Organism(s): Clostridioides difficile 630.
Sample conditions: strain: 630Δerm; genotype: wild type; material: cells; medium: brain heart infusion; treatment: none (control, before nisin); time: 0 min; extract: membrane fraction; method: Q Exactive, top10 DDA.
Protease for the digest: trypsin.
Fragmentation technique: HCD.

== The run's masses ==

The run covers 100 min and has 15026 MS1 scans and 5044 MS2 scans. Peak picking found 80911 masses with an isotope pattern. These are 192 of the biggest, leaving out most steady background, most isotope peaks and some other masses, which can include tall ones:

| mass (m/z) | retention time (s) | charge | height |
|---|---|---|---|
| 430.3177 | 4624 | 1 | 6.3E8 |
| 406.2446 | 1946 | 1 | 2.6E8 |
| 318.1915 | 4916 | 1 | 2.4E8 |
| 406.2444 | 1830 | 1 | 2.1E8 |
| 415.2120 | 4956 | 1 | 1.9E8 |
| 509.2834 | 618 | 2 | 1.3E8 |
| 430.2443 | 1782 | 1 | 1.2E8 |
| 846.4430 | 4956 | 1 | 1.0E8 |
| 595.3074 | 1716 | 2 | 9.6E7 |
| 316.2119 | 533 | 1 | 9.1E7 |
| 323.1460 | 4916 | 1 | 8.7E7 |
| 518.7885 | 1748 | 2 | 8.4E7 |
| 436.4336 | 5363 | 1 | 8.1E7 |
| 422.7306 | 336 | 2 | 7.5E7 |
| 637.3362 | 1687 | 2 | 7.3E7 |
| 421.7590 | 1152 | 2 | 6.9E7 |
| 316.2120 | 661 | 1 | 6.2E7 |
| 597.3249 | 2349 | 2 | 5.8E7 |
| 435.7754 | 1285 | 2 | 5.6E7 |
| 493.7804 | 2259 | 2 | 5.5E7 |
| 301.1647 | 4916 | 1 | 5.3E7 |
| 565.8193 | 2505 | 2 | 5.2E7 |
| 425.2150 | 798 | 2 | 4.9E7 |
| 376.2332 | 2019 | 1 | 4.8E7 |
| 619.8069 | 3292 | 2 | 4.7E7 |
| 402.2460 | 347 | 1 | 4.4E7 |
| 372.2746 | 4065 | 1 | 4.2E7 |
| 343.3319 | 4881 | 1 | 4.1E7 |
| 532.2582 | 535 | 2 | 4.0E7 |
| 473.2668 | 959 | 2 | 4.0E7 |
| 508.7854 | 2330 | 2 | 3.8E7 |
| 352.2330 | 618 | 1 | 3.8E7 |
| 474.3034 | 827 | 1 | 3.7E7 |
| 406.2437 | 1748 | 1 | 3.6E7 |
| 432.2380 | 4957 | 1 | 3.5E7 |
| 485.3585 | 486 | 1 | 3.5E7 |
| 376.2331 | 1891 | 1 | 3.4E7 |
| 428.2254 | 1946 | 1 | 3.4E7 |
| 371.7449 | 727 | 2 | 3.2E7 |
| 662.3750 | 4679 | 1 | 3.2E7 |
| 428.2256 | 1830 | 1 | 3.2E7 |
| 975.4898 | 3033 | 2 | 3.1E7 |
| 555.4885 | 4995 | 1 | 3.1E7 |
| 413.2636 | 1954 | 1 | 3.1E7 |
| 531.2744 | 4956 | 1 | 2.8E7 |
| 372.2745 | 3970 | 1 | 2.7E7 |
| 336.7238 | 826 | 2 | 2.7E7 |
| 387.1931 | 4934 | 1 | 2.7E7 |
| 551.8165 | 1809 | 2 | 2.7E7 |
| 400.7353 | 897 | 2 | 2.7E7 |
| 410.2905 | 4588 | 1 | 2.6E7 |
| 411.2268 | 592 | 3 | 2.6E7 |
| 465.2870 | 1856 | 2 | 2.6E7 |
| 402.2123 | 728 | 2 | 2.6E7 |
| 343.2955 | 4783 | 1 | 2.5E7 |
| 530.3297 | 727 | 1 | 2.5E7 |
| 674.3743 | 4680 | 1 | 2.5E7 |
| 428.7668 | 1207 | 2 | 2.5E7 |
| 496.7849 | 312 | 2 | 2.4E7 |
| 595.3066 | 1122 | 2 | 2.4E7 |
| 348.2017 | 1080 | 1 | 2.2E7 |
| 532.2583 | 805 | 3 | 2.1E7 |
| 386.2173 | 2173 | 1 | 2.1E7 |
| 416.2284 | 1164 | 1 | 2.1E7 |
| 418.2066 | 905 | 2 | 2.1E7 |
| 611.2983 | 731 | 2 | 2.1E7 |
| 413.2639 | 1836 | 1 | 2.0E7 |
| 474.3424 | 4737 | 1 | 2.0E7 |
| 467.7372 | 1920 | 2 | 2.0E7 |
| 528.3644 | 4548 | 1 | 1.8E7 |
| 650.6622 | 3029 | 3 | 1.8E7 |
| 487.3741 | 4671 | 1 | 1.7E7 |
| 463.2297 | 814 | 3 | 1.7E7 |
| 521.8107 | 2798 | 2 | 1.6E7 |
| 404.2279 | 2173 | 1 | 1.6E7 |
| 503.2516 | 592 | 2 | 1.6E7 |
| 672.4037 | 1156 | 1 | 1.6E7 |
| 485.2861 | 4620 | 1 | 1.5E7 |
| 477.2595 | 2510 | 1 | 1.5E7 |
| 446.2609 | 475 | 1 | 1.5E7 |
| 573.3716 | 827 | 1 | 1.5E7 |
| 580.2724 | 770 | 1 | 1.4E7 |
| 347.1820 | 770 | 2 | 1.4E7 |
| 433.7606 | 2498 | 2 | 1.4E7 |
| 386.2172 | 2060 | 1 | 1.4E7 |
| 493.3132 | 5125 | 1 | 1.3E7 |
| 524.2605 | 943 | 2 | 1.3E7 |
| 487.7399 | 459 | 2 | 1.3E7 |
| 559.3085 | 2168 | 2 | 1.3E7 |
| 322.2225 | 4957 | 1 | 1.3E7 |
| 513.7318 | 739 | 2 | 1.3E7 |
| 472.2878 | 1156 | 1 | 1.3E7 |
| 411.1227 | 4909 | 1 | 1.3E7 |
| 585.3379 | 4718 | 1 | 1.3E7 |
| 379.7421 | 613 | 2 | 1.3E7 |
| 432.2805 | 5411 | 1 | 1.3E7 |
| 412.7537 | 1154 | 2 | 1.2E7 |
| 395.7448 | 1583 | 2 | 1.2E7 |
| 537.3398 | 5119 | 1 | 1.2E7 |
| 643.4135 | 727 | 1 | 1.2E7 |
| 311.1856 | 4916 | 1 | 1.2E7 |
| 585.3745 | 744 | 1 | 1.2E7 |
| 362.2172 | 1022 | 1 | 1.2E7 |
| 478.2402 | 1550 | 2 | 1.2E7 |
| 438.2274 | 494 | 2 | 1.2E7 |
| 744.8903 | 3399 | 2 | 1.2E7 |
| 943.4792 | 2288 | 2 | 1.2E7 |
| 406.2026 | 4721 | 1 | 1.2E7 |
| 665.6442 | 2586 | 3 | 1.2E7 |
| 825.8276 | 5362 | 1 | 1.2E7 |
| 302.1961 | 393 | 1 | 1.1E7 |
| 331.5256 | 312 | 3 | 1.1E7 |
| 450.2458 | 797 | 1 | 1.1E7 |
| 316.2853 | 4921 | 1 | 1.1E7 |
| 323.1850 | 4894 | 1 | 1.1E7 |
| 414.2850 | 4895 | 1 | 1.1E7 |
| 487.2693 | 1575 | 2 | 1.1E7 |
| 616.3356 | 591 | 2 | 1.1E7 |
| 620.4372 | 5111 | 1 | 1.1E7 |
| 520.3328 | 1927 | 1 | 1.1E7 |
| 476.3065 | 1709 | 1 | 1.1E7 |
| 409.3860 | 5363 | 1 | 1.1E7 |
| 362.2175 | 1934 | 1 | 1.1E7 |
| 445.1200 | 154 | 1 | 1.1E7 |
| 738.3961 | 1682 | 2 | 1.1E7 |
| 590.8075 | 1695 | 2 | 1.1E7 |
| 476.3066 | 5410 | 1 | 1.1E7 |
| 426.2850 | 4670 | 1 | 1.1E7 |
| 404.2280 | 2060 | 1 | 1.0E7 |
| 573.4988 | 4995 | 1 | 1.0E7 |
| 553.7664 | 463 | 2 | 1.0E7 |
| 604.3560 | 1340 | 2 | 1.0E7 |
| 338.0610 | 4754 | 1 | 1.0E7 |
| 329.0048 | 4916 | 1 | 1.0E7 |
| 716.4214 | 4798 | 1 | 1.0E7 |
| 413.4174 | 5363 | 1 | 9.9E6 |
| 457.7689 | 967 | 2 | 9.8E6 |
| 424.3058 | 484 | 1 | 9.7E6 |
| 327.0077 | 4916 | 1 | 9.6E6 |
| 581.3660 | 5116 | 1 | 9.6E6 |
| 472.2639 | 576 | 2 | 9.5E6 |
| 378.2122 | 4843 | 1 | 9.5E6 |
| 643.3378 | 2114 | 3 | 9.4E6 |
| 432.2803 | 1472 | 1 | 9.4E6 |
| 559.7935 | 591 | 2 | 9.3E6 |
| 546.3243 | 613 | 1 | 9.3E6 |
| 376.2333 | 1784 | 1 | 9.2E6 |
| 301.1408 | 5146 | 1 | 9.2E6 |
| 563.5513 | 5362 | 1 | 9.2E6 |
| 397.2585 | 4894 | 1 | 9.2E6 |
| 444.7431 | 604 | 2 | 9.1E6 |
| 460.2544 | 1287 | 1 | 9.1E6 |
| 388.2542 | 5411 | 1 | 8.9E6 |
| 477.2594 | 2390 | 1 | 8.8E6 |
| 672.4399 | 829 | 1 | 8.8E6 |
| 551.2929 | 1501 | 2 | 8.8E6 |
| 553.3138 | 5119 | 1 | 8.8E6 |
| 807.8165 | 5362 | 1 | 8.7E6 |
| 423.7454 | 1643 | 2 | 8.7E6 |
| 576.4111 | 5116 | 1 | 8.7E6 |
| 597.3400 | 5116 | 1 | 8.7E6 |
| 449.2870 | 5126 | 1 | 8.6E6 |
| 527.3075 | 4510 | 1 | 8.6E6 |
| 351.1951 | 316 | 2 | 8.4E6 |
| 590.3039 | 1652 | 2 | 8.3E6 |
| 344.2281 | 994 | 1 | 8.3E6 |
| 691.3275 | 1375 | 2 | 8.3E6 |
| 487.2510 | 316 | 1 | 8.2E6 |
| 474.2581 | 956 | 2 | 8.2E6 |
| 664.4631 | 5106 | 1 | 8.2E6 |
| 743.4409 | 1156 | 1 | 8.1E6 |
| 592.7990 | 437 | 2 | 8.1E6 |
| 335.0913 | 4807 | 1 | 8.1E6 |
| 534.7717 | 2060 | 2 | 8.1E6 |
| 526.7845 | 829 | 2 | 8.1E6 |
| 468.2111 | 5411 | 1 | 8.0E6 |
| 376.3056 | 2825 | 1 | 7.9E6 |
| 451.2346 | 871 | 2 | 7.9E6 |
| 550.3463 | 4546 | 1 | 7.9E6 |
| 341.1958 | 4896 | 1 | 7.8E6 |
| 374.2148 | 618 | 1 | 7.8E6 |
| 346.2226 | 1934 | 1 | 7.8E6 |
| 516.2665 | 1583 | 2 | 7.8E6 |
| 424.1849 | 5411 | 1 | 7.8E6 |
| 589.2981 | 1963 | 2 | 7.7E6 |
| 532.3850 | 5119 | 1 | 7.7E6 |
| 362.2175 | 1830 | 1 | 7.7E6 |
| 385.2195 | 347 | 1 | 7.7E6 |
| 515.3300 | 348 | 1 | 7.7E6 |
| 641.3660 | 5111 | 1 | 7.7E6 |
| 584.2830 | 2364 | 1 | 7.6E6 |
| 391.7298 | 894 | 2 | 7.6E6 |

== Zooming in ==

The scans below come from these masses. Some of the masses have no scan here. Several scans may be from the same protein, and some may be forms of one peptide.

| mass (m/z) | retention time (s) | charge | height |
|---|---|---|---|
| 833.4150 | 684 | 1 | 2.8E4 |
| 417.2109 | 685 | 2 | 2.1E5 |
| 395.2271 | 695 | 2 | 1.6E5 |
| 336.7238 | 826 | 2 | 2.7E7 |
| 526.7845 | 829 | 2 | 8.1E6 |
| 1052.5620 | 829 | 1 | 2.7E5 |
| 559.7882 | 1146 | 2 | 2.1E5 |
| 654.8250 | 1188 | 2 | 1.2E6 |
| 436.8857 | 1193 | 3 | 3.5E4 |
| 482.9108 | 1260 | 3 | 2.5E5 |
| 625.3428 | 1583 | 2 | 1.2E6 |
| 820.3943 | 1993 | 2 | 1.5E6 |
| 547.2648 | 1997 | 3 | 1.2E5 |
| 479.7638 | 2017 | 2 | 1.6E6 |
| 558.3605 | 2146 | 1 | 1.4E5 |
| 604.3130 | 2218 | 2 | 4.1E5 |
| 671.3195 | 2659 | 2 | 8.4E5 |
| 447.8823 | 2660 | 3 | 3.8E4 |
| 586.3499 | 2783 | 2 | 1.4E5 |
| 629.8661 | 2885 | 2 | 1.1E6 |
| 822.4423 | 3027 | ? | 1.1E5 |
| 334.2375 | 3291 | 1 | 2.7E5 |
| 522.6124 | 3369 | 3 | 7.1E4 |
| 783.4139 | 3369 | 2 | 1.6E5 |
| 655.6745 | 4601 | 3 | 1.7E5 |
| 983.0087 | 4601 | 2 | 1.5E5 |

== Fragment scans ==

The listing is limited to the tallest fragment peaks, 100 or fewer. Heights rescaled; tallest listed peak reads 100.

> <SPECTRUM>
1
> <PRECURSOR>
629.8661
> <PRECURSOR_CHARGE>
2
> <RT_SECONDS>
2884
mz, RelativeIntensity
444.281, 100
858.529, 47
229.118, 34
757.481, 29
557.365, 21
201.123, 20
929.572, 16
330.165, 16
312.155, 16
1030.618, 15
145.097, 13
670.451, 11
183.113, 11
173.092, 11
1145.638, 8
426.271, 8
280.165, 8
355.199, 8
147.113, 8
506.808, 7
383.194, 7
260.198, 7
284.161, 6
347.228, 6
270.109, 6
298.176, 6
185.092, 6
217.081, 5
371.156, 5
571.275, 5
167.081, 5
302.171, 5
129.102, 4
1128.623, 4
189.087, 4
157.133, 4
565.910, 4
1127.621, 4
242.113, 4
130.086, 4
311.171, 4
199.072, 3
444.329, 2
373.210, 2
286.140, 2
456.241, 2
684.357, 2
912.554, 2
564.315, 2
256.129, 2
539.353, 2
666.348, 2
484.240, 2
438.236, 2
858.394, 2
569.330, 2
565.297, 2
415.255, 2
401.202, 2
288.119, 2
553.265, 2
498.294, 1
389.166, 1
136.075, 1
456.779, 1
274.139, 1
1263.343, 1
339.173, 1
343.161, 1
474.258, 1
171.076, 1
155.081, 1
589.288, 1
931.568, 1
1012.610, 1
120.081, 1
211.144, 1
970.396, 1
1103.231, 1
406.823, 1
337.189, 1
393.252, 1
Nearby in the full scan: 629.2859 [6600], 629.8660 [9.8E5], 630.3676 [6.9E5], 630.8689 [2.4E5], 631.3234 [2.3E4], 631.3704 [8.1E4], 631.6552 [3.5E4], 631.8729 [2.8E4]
Leading candidate: LDTATSLLPSIK
Match probability: 99%
From: Copper transporter (CD630_12160, Q18B78)
Fragment assignments: y_1-H2O at 129.102, y_1-NH3 at 130.086, int TA-CO at 145.097, y_1 at 147.113, int TA-H2O at 155.081, int PS-H2O at 167.081, int TS-H2O at 171.076, int TA at 173.092, int PS at 185.092, int TS at 189.087, int DT-H2O at 199.072, a_2 at 201.123, int LP at 211.144, int DT at 217.081, b_2 at 229.118, int TAT-H2O at 256.129, y_2 at 260.198, int DTA-H2O at 270.109, int TAT at 274.139, int LPS-H2O at 280.165, int DTA at 288.119, int LPS at 298.176, a_3 at 302.171, b_3-H2O at 312.155, b_3 at 330.165, y_3 at 347.228, a_4 at 373.210, b_4-H2O at 383.194, int DTAT at 389.166, b_4 at 401.202, int TSLL at 415.255, y_4-H2O at 426.271, y_4 at 444.281, y_9-NH3²⁺ at 456.779, b_5-H2O at 484.240, y_10-H2O²⁺ at 506.808, y_5-H2O at 539.353, y_5 at 557.365, y_11-H2O²⁺ at 564.315, b_6-H2O at 571.275, b_6 at 589.288, y_6 at 670.451, b_7-H2O at 684.357, y_7 at 757.481, y_8 at 858.529, y_9 at 929.572, y_10-H2O at 1012.610, y_10 at 1030.618, y_11-H2O at 1127.621, y_11-NH3 at 1128.623, y_11 at 1145.638

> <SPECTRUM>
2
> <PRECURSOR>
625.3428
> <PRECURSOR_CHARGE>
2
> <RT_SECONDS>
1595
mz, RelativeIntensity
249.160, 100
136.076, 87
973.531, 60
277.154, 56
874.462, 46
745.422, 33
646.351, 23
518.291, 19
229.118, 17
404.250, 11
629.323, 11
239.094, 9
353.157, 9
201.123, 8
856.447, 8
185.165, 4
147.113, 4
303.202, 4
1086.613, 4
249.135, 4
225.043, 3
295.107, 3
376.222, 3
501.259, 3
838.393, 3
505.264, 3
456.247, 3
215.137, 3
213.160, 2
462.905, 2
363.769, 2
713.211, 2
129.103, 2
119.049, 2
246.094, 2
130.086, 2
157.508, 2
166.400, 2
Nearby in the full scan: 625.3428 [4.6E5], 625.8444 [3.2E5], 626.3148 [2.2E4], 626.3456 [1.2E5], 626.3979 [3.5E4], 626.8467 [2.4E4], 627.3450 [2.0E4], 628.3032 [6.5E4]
Leading candidate: YLVEVQNTGVK
Match probability: 99%
From: Copper transporter (CD630_12160, Q18B78)
Fragment assignments: y_1-H2O at 129.103, y_1-NH3 at 130.086, Y immonium at 136.076, y_1 at 147.113, int LV-CO at 185.165, int VE-CO at 201.123, int LV at 213.160, int VE at 229.118, a_2 at 249.160, b_2 at 277.154, y_3 at 303.202, b_3 at 376.222, y_4 at 404.250, int VEVQ at 456.247, b_4 at 505.264, y_5 at 518.291, y_6-NH3 at 629.323, y_6 at 646.351, y_7 at 745.422, y_8-H2O at 856.447, y_8 at 874.462, y_9 at 973.531, y_10 at 1086.613

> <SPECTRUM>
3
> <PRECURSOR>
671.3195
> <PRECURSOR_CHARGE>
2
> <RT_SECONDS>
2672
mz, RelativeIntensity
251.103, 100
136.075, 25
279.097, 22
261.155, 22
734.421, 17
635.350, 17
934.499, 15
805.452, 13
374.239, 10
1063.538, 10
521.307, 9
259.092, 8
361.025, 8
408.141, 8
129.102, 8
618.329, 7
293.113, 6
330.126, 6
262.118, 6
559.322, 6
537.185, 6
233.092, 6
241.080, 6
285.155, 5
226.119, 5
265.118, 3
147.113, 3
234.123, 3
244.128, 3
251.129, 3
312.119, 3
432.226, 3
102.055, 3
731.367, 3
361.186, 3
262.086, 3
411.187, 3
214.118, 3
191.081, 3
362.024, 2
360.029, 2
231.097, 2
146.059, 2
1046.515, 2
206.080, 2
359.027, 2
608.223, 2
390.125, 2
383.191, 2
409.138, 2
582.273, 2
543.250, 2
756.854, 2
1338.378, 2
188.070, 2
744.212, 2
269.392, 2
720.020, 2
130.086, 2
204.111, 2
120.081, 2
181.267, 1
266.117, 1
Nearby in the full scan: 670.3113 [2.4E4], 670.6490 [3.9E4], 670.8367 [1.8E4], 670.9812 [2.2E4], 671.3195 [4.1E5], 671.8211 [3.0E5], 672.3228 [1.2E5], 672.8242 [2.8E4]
Leading candidate: DYEEAVNFINK
Match probability: 99%
From: Copper transporter (CD630_12160, Q18B78)
Fragment assignments: E immonium at 102.055, F immonium at 120.081, y_1-H2O at 129.102, y_1-NH3 at 130.086, Y immonium at 136.075, y_1 at 147.113, int VN at 214.118, int EE-CO at 231.097, int NF-CO at 234.123, int EE-H2O at 241.080, y_2-NH3 at 244.128, a_2 at 251.103, int EE at 259.092, y_2 at 261.155, int NF at 262.118, int YE-CO at 265.118, b_2 at 279.097, int AVN at 285.155, int YE at 293.113, int EEA-H2O at 312.119, int EEA at 330.126, int VNF at 361.186, y_3 at 374.239, b_3-H2O at 390.125, b_3 at 408.141, int AVNF at 432.226, y_4 at 521.307, b_4 at 537.185, b_5 at 608.223, y_5-NH3 at 618.329, y_5 at 635.350, y_6 at 734.421, y_7 at 805.452, y_8 at 934.499, y_9-NH3 at 1046.515, y_9 at 1063.538

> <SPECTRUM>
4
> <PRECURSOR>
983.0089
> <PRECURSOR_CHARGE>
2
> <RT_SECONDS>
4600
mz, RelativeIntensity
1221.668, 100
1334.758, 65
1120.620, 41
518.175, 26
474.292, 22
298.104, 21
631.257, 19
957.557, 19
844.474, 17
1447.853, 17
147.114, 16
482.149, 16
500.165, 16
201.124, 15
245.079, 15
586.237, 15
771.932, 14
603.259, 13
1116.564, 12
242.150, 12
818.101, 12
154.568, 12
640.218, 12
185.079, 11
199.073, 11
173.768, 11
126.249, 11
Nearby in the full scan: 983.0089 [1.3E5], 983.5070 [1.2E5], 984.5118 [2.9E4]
Leading candidate: EDASDILTYLQELDVIK
Match probability: 99%
From: Copper transporter (CD630_12160, Q18B78)
Fragment assignments: y_1 at 147.114, int LQ at 242.150, b_2 at 245.079, b_3-H2O at 298.104, y_4 at 474.292, b_5-H2O at 500.165, b_5 at 518.175, a_6 at 603.259, b_6 at 631.257, y_7 at 844.474, y_8 at 957.557, y_9 at 1120.620, y_10 at 1221.668, y_11 at 1334.758, y_12 at 1447.853

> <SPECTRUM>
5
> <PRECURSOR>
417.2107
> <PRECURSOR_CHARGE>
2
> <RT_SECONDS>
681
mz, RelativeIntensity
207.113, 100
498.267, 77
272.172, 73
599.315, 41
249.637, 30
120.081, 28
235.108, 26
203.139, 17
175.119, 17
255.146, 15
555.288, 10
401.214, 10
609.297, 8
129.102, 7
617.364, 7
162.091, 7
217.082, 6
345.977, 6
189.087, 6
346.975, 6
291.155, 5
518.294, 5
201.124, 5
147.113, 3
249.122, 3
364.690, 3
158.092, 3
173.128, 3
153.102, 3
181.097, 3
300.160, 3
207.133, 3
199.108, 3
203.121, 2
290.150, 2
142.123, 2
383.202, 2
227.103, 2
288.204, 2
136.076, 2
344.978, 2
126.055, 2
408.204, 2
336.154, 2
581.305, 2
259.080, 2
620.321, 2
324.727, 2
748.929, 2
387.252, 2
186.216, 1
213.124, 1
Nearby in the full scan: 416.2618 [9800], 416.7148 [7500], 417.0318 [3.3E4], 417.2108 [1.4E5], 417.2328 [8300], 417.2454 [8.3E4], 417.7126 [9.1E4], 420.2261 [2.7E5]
Leading candidate: SFTPEPR
Match probability: 98%
From: Electron transfer flavoprotein small subunit (etfB1, Q188I4)
Fragment assignments: F immonium at 120.081, y_1-NH3 at 158.092, y_1 at 175.119, int TP-H2O at 181.097, int TP at 199.108, a_2 at 207.113, int PE at 227.103, b_2 at 235.108, int FT at 249.122, y_4²⁺ at 249.637, y_2-NH3 at 255.146, y_2 at 272.172, y_5-H2O²⁺ at 291.155, y_5²⁺ at 300.160, b_3 at 336.154, y_6-H2O²⁺ at 364.690, y_3-H2O at 383.202, y_3 at 401.214, p-H2O²⁺ at 408.204, y_4 at 498.267, y_5-H2O at 581.305, y_5 at 599.315

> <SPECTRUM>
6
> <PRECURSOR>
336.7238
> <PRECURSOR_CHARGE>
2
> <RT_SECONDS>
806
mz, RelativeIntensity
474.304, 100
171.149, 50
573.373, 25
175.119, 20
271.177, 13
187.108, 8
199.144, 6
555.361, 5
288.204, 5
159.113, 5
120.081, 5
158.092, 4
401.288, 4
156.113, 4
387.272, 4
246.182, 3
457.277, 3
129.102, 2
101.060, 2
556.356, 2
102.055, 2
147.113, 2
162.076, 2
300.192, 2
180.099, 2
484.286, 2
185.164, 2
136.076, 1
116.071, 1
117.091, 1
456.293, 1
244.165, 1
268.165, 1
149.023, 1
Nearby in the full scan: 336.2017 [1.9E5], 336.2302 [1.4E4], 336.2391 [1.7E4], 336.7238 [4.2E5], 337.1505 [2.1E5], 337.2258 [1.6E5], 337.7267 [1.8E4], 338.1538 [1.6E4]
Leading candidate: VVGAKAK
Match probability: 75%
From: Nucleoside hydrolase, IUNH family (iunH, Q186N9), if the peptide is right
Fragment assignments: y_1-H2O at 129.102, y_1 at 147.113, a_2 at 171.149, b_2 at 199.144, int AKA at 271.177, y_5-NH3 at 457.277, y_5 at 474.304, y_6-NH3 at 556.356, y_6 at 573.373

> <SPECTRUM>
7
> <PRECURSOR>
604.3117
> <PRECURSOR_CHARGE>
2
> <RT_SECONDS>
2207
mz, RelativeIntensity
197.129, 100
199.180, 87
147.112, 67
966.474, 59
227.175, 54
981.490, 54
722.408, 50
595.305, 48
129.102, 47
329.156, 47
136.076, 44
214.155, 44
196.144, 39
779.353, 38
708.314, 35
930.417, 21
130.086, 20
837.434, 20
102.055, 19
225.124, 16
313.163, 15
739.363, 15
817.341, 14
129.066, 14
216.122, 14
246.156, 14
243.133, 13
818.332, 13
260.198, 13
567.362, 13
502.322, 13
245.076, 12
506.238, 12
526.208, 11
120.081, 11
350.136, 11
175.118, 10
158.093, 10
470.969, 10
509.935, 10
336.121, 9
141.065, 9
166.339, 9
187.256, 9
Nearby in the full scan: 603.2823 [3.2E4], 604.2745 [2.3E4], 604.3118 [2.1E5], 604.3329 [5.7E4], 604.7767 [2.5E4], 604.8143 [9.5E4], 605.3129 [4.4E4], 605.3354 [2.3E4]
Leading candidate: QLEDGYELIK
Match probability: 95%
From: Electron transfer flavoprotein small subunit (etfB1, Q188I4)
Fragment assignments: E immonium at 102.055, y_1-H2O at 129.102, y_1-NH3 at 130.086, Y immonium at 136.076, y_1 at 147.112, a_2 at 214.155, b_2-NH3 at 225.124, y_2 at 260.198, int GYE at 350.136, y_4 at 502.322, b_5-NH3 at 526.208, p-H2O²⁺ at 595.305, y_6 at 722.408, b_7-H2O at 817.341, y_7 at 837.434, b_8-H2O at 930.417, y_8 at 966.474

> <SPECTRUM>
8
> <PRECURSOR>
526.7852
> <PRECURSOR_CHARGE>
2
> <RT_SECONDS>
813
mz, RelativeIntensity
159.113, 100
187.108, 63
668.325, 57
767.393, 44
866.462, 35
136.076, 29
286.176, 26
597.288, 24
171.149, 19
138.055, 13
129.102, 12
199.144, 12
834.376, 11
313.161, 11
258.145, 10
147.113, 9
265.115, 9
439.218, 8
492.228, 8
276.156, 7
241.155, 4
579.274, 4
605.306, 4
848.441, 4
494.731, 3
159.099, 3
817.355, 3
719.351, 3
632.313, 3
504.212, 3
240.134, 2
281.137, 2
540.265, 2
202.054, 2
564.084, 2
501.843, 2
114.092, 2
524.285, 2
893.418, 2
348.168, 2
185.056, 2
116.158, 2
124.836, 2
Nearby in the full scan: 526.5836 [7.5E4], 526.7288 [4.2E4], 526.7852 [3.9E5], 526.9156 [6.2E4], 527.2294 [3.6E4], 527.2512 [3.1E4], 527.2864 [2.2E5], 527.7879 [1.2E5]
Leading candidate: SVVVAGTYEK
Match probability: 99%
From: C4-dicarboxylate anaerobic carrier,DcuC family (CD630_31000, Q184T7)
Fragment assignments: y_1-H2O at 129.102, Y immonium at 136.076, y_1 at 147.113, a_2 at 159.113, int VV-CO at 171.149, b_2 at 187.108, int VV at 199.144, y_2-H2O at 258.145, y_2 at 276.156, b_3 at 286.176, y_3 at 439.218, y_4 at 540.265, y_5-H2O at 579.274, y_5 at 597.288, y_6 at 668.325, y_7 at 767.393, y_8 at 866.462

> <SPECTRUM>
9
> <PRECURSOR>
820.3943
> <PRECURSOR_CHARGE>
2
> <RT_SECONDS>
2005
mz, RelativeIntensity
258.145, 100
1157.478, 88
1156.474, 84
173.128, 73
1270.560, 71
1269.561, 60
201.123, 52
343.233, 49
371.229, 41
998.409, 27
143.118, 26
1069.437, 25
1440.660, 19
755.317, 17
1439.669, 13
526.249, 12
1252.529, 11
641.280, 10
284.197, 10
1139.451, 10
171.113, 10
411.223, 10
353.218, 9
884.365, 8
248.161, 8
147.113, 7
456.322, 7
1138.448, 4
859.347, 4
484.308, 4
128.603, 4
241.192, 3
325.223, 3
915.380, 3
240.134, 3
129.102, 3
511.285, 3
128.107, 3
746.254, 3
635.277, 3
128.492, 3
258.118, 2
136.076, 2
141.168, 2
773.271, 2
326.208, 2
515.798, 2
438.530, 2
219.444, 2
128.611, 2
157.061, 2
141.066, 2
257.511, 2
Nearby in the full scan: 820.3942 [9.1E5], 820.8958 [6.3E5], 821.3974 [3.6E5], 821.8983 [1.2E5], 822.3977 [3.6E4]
Leading candidate: SIGIISANENDDYTK
Match probability: 99%
From: Copper transporter (CD630_12160, Q18B78)
Fragment assignments: y_1-H2O at 129.102, Y immonium at 136.076, int IG-CO at 143.118, y_1 at 147.113, int IG at 171.113, a_2 at 173.128, b_2 at 201.123, b_3-H2O at 240.134, y_2 at 248.161, b_3 at 258.145, int IGI at 284.197, a_4 at 343.233, b_4-H2O at 353.218, b_4 at 371.229, y_3 at 411.223, b_5 at 484.308, y_4 at 526.249, y_11²⁺ at 635.277, y_5 at 641.280, y_6 at 755.317, y_7 at 884.365, y_8 at 998.409, y_9 at 1069.437, y_10-H2O at 1138.448, y_10-NH3 at 1139.451, y_10 at 1156.474, y_10 M+1 at 1157.478, y_11-NH3 at 1252.529, y_11 at 1269.561, y_11 M+1 at 1270.560, y_13 at 1439.669, y_13 M+1 at 1440.660

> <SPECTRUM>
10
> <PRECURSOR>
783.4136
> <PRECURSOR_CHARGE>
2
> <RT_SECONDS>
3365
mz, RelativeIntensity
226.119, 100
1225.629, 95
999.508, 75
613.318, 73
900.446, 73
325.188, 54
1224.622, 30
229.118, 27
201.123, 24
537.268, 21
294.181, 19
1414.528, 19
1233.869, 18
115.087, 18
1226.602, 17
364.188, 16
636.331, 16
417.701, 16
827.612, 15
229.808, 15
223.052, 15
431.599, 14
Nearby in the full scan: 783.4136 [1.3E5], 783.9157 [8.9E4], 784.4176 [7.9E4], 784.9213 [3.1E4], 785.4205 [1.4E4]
Leading candidate: LDIPQVTYVQDFK
Match probability: 99%
From: Electron transfer flavoprotein small subunit (etfB1, Q188I4)
Fragment assignments: a_2 at 201.123, b_2 at 229.118, y_2 at 294.181, int PQV at 325.188, int VTY at 364.188, y_4 at 537.268, y_5 at 636.331, y_7 at 900.446, y_8 at 999.508, y_10 at 1224.622

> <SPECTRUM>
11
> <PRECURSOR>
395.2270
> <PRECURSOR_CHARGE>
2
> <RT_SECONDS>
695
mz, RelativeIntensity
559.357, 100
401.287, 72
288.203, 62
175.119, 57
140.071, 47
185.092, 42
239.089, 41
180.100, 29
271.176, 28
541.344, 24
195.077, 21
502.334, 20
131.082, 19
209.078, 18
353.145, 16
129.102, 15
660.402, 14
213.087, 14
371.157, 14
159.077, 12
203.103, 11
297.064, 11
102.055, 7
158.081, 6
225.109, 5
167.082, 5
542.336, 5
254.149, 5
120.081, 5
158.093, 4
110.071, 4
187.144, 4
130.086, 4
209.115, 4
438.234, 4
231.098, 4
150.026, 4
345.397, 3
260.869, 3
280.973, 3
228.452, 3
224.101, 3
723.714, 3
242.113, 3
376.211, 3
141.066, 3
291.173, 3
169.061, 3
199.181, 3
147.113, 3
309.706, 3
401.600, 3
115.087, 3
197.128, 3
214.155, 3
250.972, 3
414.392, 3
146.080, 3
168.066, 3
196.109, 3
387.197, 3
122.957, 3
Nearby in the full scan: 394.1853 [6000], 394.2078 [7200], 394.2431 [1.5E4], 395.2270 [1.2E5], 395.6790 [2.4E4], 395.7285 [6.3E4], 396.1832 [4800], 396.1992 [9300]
Leading candidate: ETGTLIR
Match probability: 99%
From: Electron transfer flavoprotein small subunit (etfB1, Q188I4)
Fragment assignments: a_1 at 102.055, int TG-CO at 131.082, int TG-H2O at 141.066, y_1-NH3 at 158.093, int TG at 159.077, y_1 at 175.119, a_2 at 203.103, b_2-H2O at 213.087, b_2 at 231.098, y_2-NH3 at 271.176, y_2 at 288.203, b_4-H2O at 371.157, y_3 at 401.287, y_4 at 502.334, y_5-H2O at 541.344, y_5 at 559.357, y_6 at 660.402

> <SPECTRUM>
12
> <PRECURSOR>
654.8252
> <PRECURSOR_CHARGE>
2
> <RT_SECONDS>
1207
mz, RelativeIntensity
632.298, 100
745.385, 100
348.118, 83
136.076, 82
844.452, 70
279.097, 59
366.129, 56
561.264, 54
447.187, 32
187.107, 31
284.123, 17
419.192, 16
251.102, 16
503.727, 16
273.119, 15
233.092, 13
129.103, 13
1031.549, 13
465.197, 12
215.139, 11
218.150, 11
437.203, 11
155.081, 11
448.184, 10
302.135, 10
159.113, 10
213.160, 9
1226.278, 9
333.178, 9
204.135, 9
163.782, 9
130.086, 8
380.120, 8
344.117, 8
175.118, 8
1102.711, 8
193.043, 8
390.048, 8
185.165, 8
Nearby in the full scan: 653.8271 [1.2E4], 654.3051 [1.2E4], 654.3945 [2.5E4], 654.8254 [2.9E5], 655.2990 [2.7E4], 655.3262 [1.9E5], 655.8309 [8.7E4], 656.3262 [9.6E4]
Leading candidate: YDSVVIAGGNDAK
Match probability: 99%
From: Copper transporter (CD630_12160, Q18B78)
Fragment assignments: y_1-H2O at 129.103, y_1-NH3 at 130.086, Y immonium at 136.076, int SV-CO at 159.113, int VI-CO at 185.165, int SV at 187.107, int VI at 213.160, y_2 at 218.150, a_2 at 251.102, b_2 at 279.097, int DSV-H2O at 284.123, int DSV at 302.135, y_3 at 333.178, b_3-H2O at 348.118, b_3 at 366.129, a_4 at 437.203, b_4-H2O at 447.187, b_4 at 465.197, y_6 at 561.264, y_7 at 632.298, y_8 at 745.385, y_9 at 844.452

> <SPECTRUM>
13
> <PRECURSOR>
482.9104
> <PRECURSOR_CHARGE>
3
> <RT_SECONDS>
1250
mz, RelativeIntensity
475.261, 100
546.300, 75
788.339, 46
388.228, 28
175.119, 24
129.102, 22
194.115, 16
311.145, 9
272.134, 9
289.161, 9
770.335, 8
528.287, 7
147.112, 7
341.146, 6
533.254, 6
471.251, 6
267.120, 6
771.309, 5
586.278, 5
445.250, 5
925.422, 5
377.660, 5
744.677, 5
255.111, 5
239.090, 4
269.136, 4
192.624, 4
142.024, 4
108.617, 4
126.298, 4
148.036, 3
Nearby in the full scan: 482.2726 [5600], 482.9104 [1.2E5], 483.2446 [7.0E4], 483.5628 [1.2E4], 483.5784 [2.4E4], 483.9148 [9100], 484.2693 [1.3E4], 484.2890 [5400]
Leading candidate: NDKLDSDLASVNR
Match probability: 99%
From: Copper transporter (CD630_12160, Q18B78)
Fragment assignments: y_1 at 175.119, y_2-NH3 at 272.134, y_2 at 289.161, b_3-NH3 at 341.146, y_3 at 388.228, b_4 at 471.251, y_4 at 475.261, y_5-H2O at 528.287, y_5 at 546.300, b_5 at 586.278, b_7-H2O at 770.335, b_7-NH3 at 771.309, b_7 at 788.339

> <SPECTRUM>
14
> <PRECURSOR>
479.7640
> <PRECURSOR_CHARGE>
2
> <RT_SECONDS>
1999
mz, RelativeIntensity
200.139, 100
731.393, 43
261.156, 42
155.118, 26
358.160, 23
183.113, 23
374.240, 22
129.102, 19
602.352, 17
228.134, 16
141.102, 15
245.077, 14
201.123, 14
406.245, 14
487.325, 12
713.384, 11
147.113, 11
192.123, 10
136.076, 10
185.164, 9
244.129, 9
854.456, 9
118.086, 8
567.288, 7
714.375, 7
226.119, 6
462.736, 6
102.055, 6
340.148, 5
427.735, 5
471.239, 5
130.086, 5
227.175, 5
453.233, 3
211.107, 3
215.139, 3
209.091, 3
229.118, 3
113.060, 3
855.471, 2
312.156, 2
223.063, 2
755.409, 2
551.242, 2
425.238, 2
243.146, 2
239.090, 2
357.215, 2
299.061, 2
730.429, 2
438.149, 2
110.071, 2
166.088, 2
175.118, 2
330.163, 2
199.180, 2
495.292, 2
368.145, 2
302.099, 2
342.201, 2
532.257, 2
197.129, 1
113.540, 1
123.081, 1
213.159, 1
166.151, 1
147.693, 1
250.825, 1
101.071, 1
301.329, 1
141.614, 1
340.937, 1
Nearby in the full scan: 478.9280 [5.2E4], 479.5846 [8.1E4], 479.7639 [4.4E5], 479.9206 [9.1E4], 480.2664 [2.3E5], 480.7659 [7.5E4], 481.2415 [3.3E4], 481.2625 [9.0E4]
Leading candidate: NIEDIINK
Match probability: 99%
From: Copper transporter (CD630_12160, Q18B78)
Fragment assignments: E immonium at 102.055, y_1-H2O at 129.102, y_1-NH3 at 130.086, y_1 at 147.113, int II-CO at 199.180, a_2 at 200.139, int DI-CO at 201.123, b_2-NH3 at 211.107, int II at 227.175, b_2 at 228.134, int DI at 229.118, y_2-H2O at 243.146, y_2-NH3 at 244.129, int ED at 245.077, y_2 at 261.156, b_3-NH3 at 340.148, int DII at 342.201, y_3-NH3 at 357.215, int IED at 358.160, y_3 at 374.240, y_4 at 487.325, y_5 at 602.352, y_6-H2O at 713.384, y_6 at 731.393

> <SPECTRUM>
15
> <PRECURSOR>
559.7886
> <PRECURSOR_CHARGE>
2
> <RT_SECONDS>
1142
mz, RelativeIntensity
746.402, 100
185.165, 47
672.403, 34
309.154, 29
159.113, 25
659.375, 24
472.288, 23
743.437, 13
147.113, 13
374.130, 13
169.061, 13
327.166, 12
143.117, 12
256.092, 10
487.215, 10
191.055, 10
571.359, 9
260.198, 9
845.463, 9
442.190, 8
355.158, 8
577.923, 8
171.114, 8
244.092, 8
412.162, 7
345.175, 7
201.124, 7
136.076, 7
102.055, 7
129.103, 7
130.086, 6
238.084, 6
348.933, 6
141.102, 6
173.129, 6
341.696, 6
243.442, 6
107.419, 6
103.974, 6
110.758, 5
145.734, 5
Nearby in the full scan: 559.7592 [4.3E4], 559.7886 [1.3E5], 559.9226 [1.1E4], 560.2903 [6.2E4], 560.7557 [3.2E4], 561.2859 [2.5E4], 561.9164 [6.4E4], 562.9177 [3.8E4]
Leading candidate: EGSVSGNDILK
Match probability: 99%
From: Xanthine phosphoribosyltransferase (xpt, Q185K4)
Fragment assignments: a_1 at 102.055, y_1-H2O at 129.103, y_1-NH3 at 130.086, y_1 at 147.113, b_2-H2O at 169.061, b_3-H2O at 256.092, y_2 at 260.198, b_4-H2O at 355.158, int SGND at 374.130, b_5-H2O at 442.190, y_6 at 659.375, y_7 at 746.402, y_8 at 845.463

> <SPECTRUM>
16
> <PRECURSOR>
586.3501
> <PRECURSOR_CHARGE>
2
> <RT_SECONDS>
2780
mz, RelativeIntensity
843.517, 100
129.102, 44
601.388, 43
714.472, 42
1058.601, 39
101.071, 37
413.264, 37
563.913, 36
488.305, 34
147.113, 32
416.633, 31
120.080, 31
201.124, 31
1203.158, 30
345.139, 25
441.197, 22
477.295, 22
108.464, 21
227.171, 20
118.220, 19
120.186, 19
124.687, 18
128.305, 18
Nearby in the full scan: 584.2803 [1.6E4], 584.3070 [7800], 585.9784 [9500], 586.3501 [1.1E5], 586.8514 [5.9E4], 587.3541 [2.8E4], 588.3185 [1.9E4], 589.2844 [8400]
Leading candidate: ISQEILEVIK
Match probability: 99%
From: 1-acyl-sn-glycerol-3-phosphate acyltransferase (CD630_18170, Q187C7)
Fragment assignments: Q immonium at 101.071, y_1-H2O at 129.102, y_1 at 147.113, b_2 at 201.124, int SQE at 345.139, y_7-H2O²⁺ at 413.264, b_4-NH3 at 441.197, y_4 at 488.305, y_5 at 601.388, y_6 at 714.472, y_7 at 843.517, y_9 at 1058.601

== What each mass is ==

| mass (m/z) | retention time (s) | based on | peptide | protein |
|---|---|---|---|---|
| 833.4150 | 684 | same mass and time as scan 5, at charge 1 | SFTPEPR | etfB1 |
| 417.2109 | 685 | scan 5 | SFTPEPR | etfB1 |
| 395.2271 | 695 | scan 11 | ETGTLIR | etfB1 |
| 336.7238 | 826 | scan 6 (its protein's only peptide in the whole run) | VVGAKAK (uncertain) | iunH, if the peptide is right (rests on one peptide) |
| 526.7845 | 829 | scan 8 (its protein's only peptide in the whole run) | SVVVAGTYEK | C4-dicarboxylate anaerobic carrier,DcuC family (Q184T7) (rests on one peptide) |
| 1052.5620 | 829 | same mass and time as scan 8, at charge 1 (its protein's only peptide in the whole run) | SVVVAGTYEK | C4-dicarboxylate anaerobic carrier,DcuC family (Q184T7) (rests on one peptide) |
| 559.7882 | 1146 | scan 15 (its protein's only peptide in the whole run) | EGSVSGNDILK | xpt (rests on one peptide) |
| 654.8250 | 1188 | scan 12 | YDSVVIAGGNDAK | Copper transporter (Q18B78) |
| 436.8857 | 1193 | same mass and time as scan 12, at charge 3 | YDSVVIAGGNDAK | Copper transporter (Q18B78) |
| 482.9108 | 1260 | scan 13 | NDKLDSDLASVNR | Copper transporter (Q18B78) |
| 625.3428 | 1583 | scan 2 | YLVEVQNTGVK | Copper transporter (Q18B78) |
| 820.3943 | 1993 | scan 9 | SIGIISANENDDYTK | Copper transporter (Q18B78) |
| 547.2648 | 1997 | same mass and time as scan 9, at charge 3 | SIGIISANENDDYTK | Copper transporter (Q18B78) |
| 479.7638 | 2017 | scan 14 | NIEDIINK | Copper transporter (Q18B78) |
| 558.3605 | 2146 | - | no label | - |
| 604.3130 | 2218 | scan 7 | QLEDGYELIK | etfB1 |
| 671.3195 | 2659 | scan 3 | DYEEAVNFINK | Copper transporter (Q18B78) |
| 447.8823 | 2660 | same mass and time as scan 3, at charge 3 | DYEEAVNFINK | Copper transporter (Q18B78) |
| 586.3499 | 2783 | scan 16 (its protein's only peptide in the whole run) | ISQEILEVIK | 1-acyl-sn-glycerol-3-phosphate acyltransferase (Q187C7) (rests on one peptide) |
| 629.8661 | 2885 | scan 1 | LDTATSLLPSIK | Copper transporter (Q18B78) |
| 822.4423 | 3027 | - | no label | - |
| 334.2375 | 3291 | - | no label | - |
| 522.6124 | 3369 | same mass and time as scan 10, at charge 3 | LDIPQVTYVQDFK | etfB1 |
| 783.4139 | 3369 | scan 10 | LDIPQVTYVQDFK | etfB1 |
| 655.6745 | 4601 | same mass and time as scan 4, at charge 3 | EDASDILTYLQELDVIK | Copper transporter (Q18B78) |
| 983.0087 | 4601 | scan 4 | EDASDILTYLQELDVIK | Copper transporter (Q18B78) |

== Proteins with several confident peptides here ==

- Scans 1, 2, 3, 4, 9, 12, 13 and 14: 8 peptides of Copper transporter (CD630_12160, Q18B78). These scans cover residues 57-80, 94-116, 165-181, 192-204, 227-237 and 280-291 of its 291 residues.
- Scans 5, 7, 10 and 11: 4 peptides of Electron transfer flavoprotein small subunit (etfB1, Q188I4). These scans cover residues 21-27, 137-149, 160-169 and 228-234 of its 261 residues.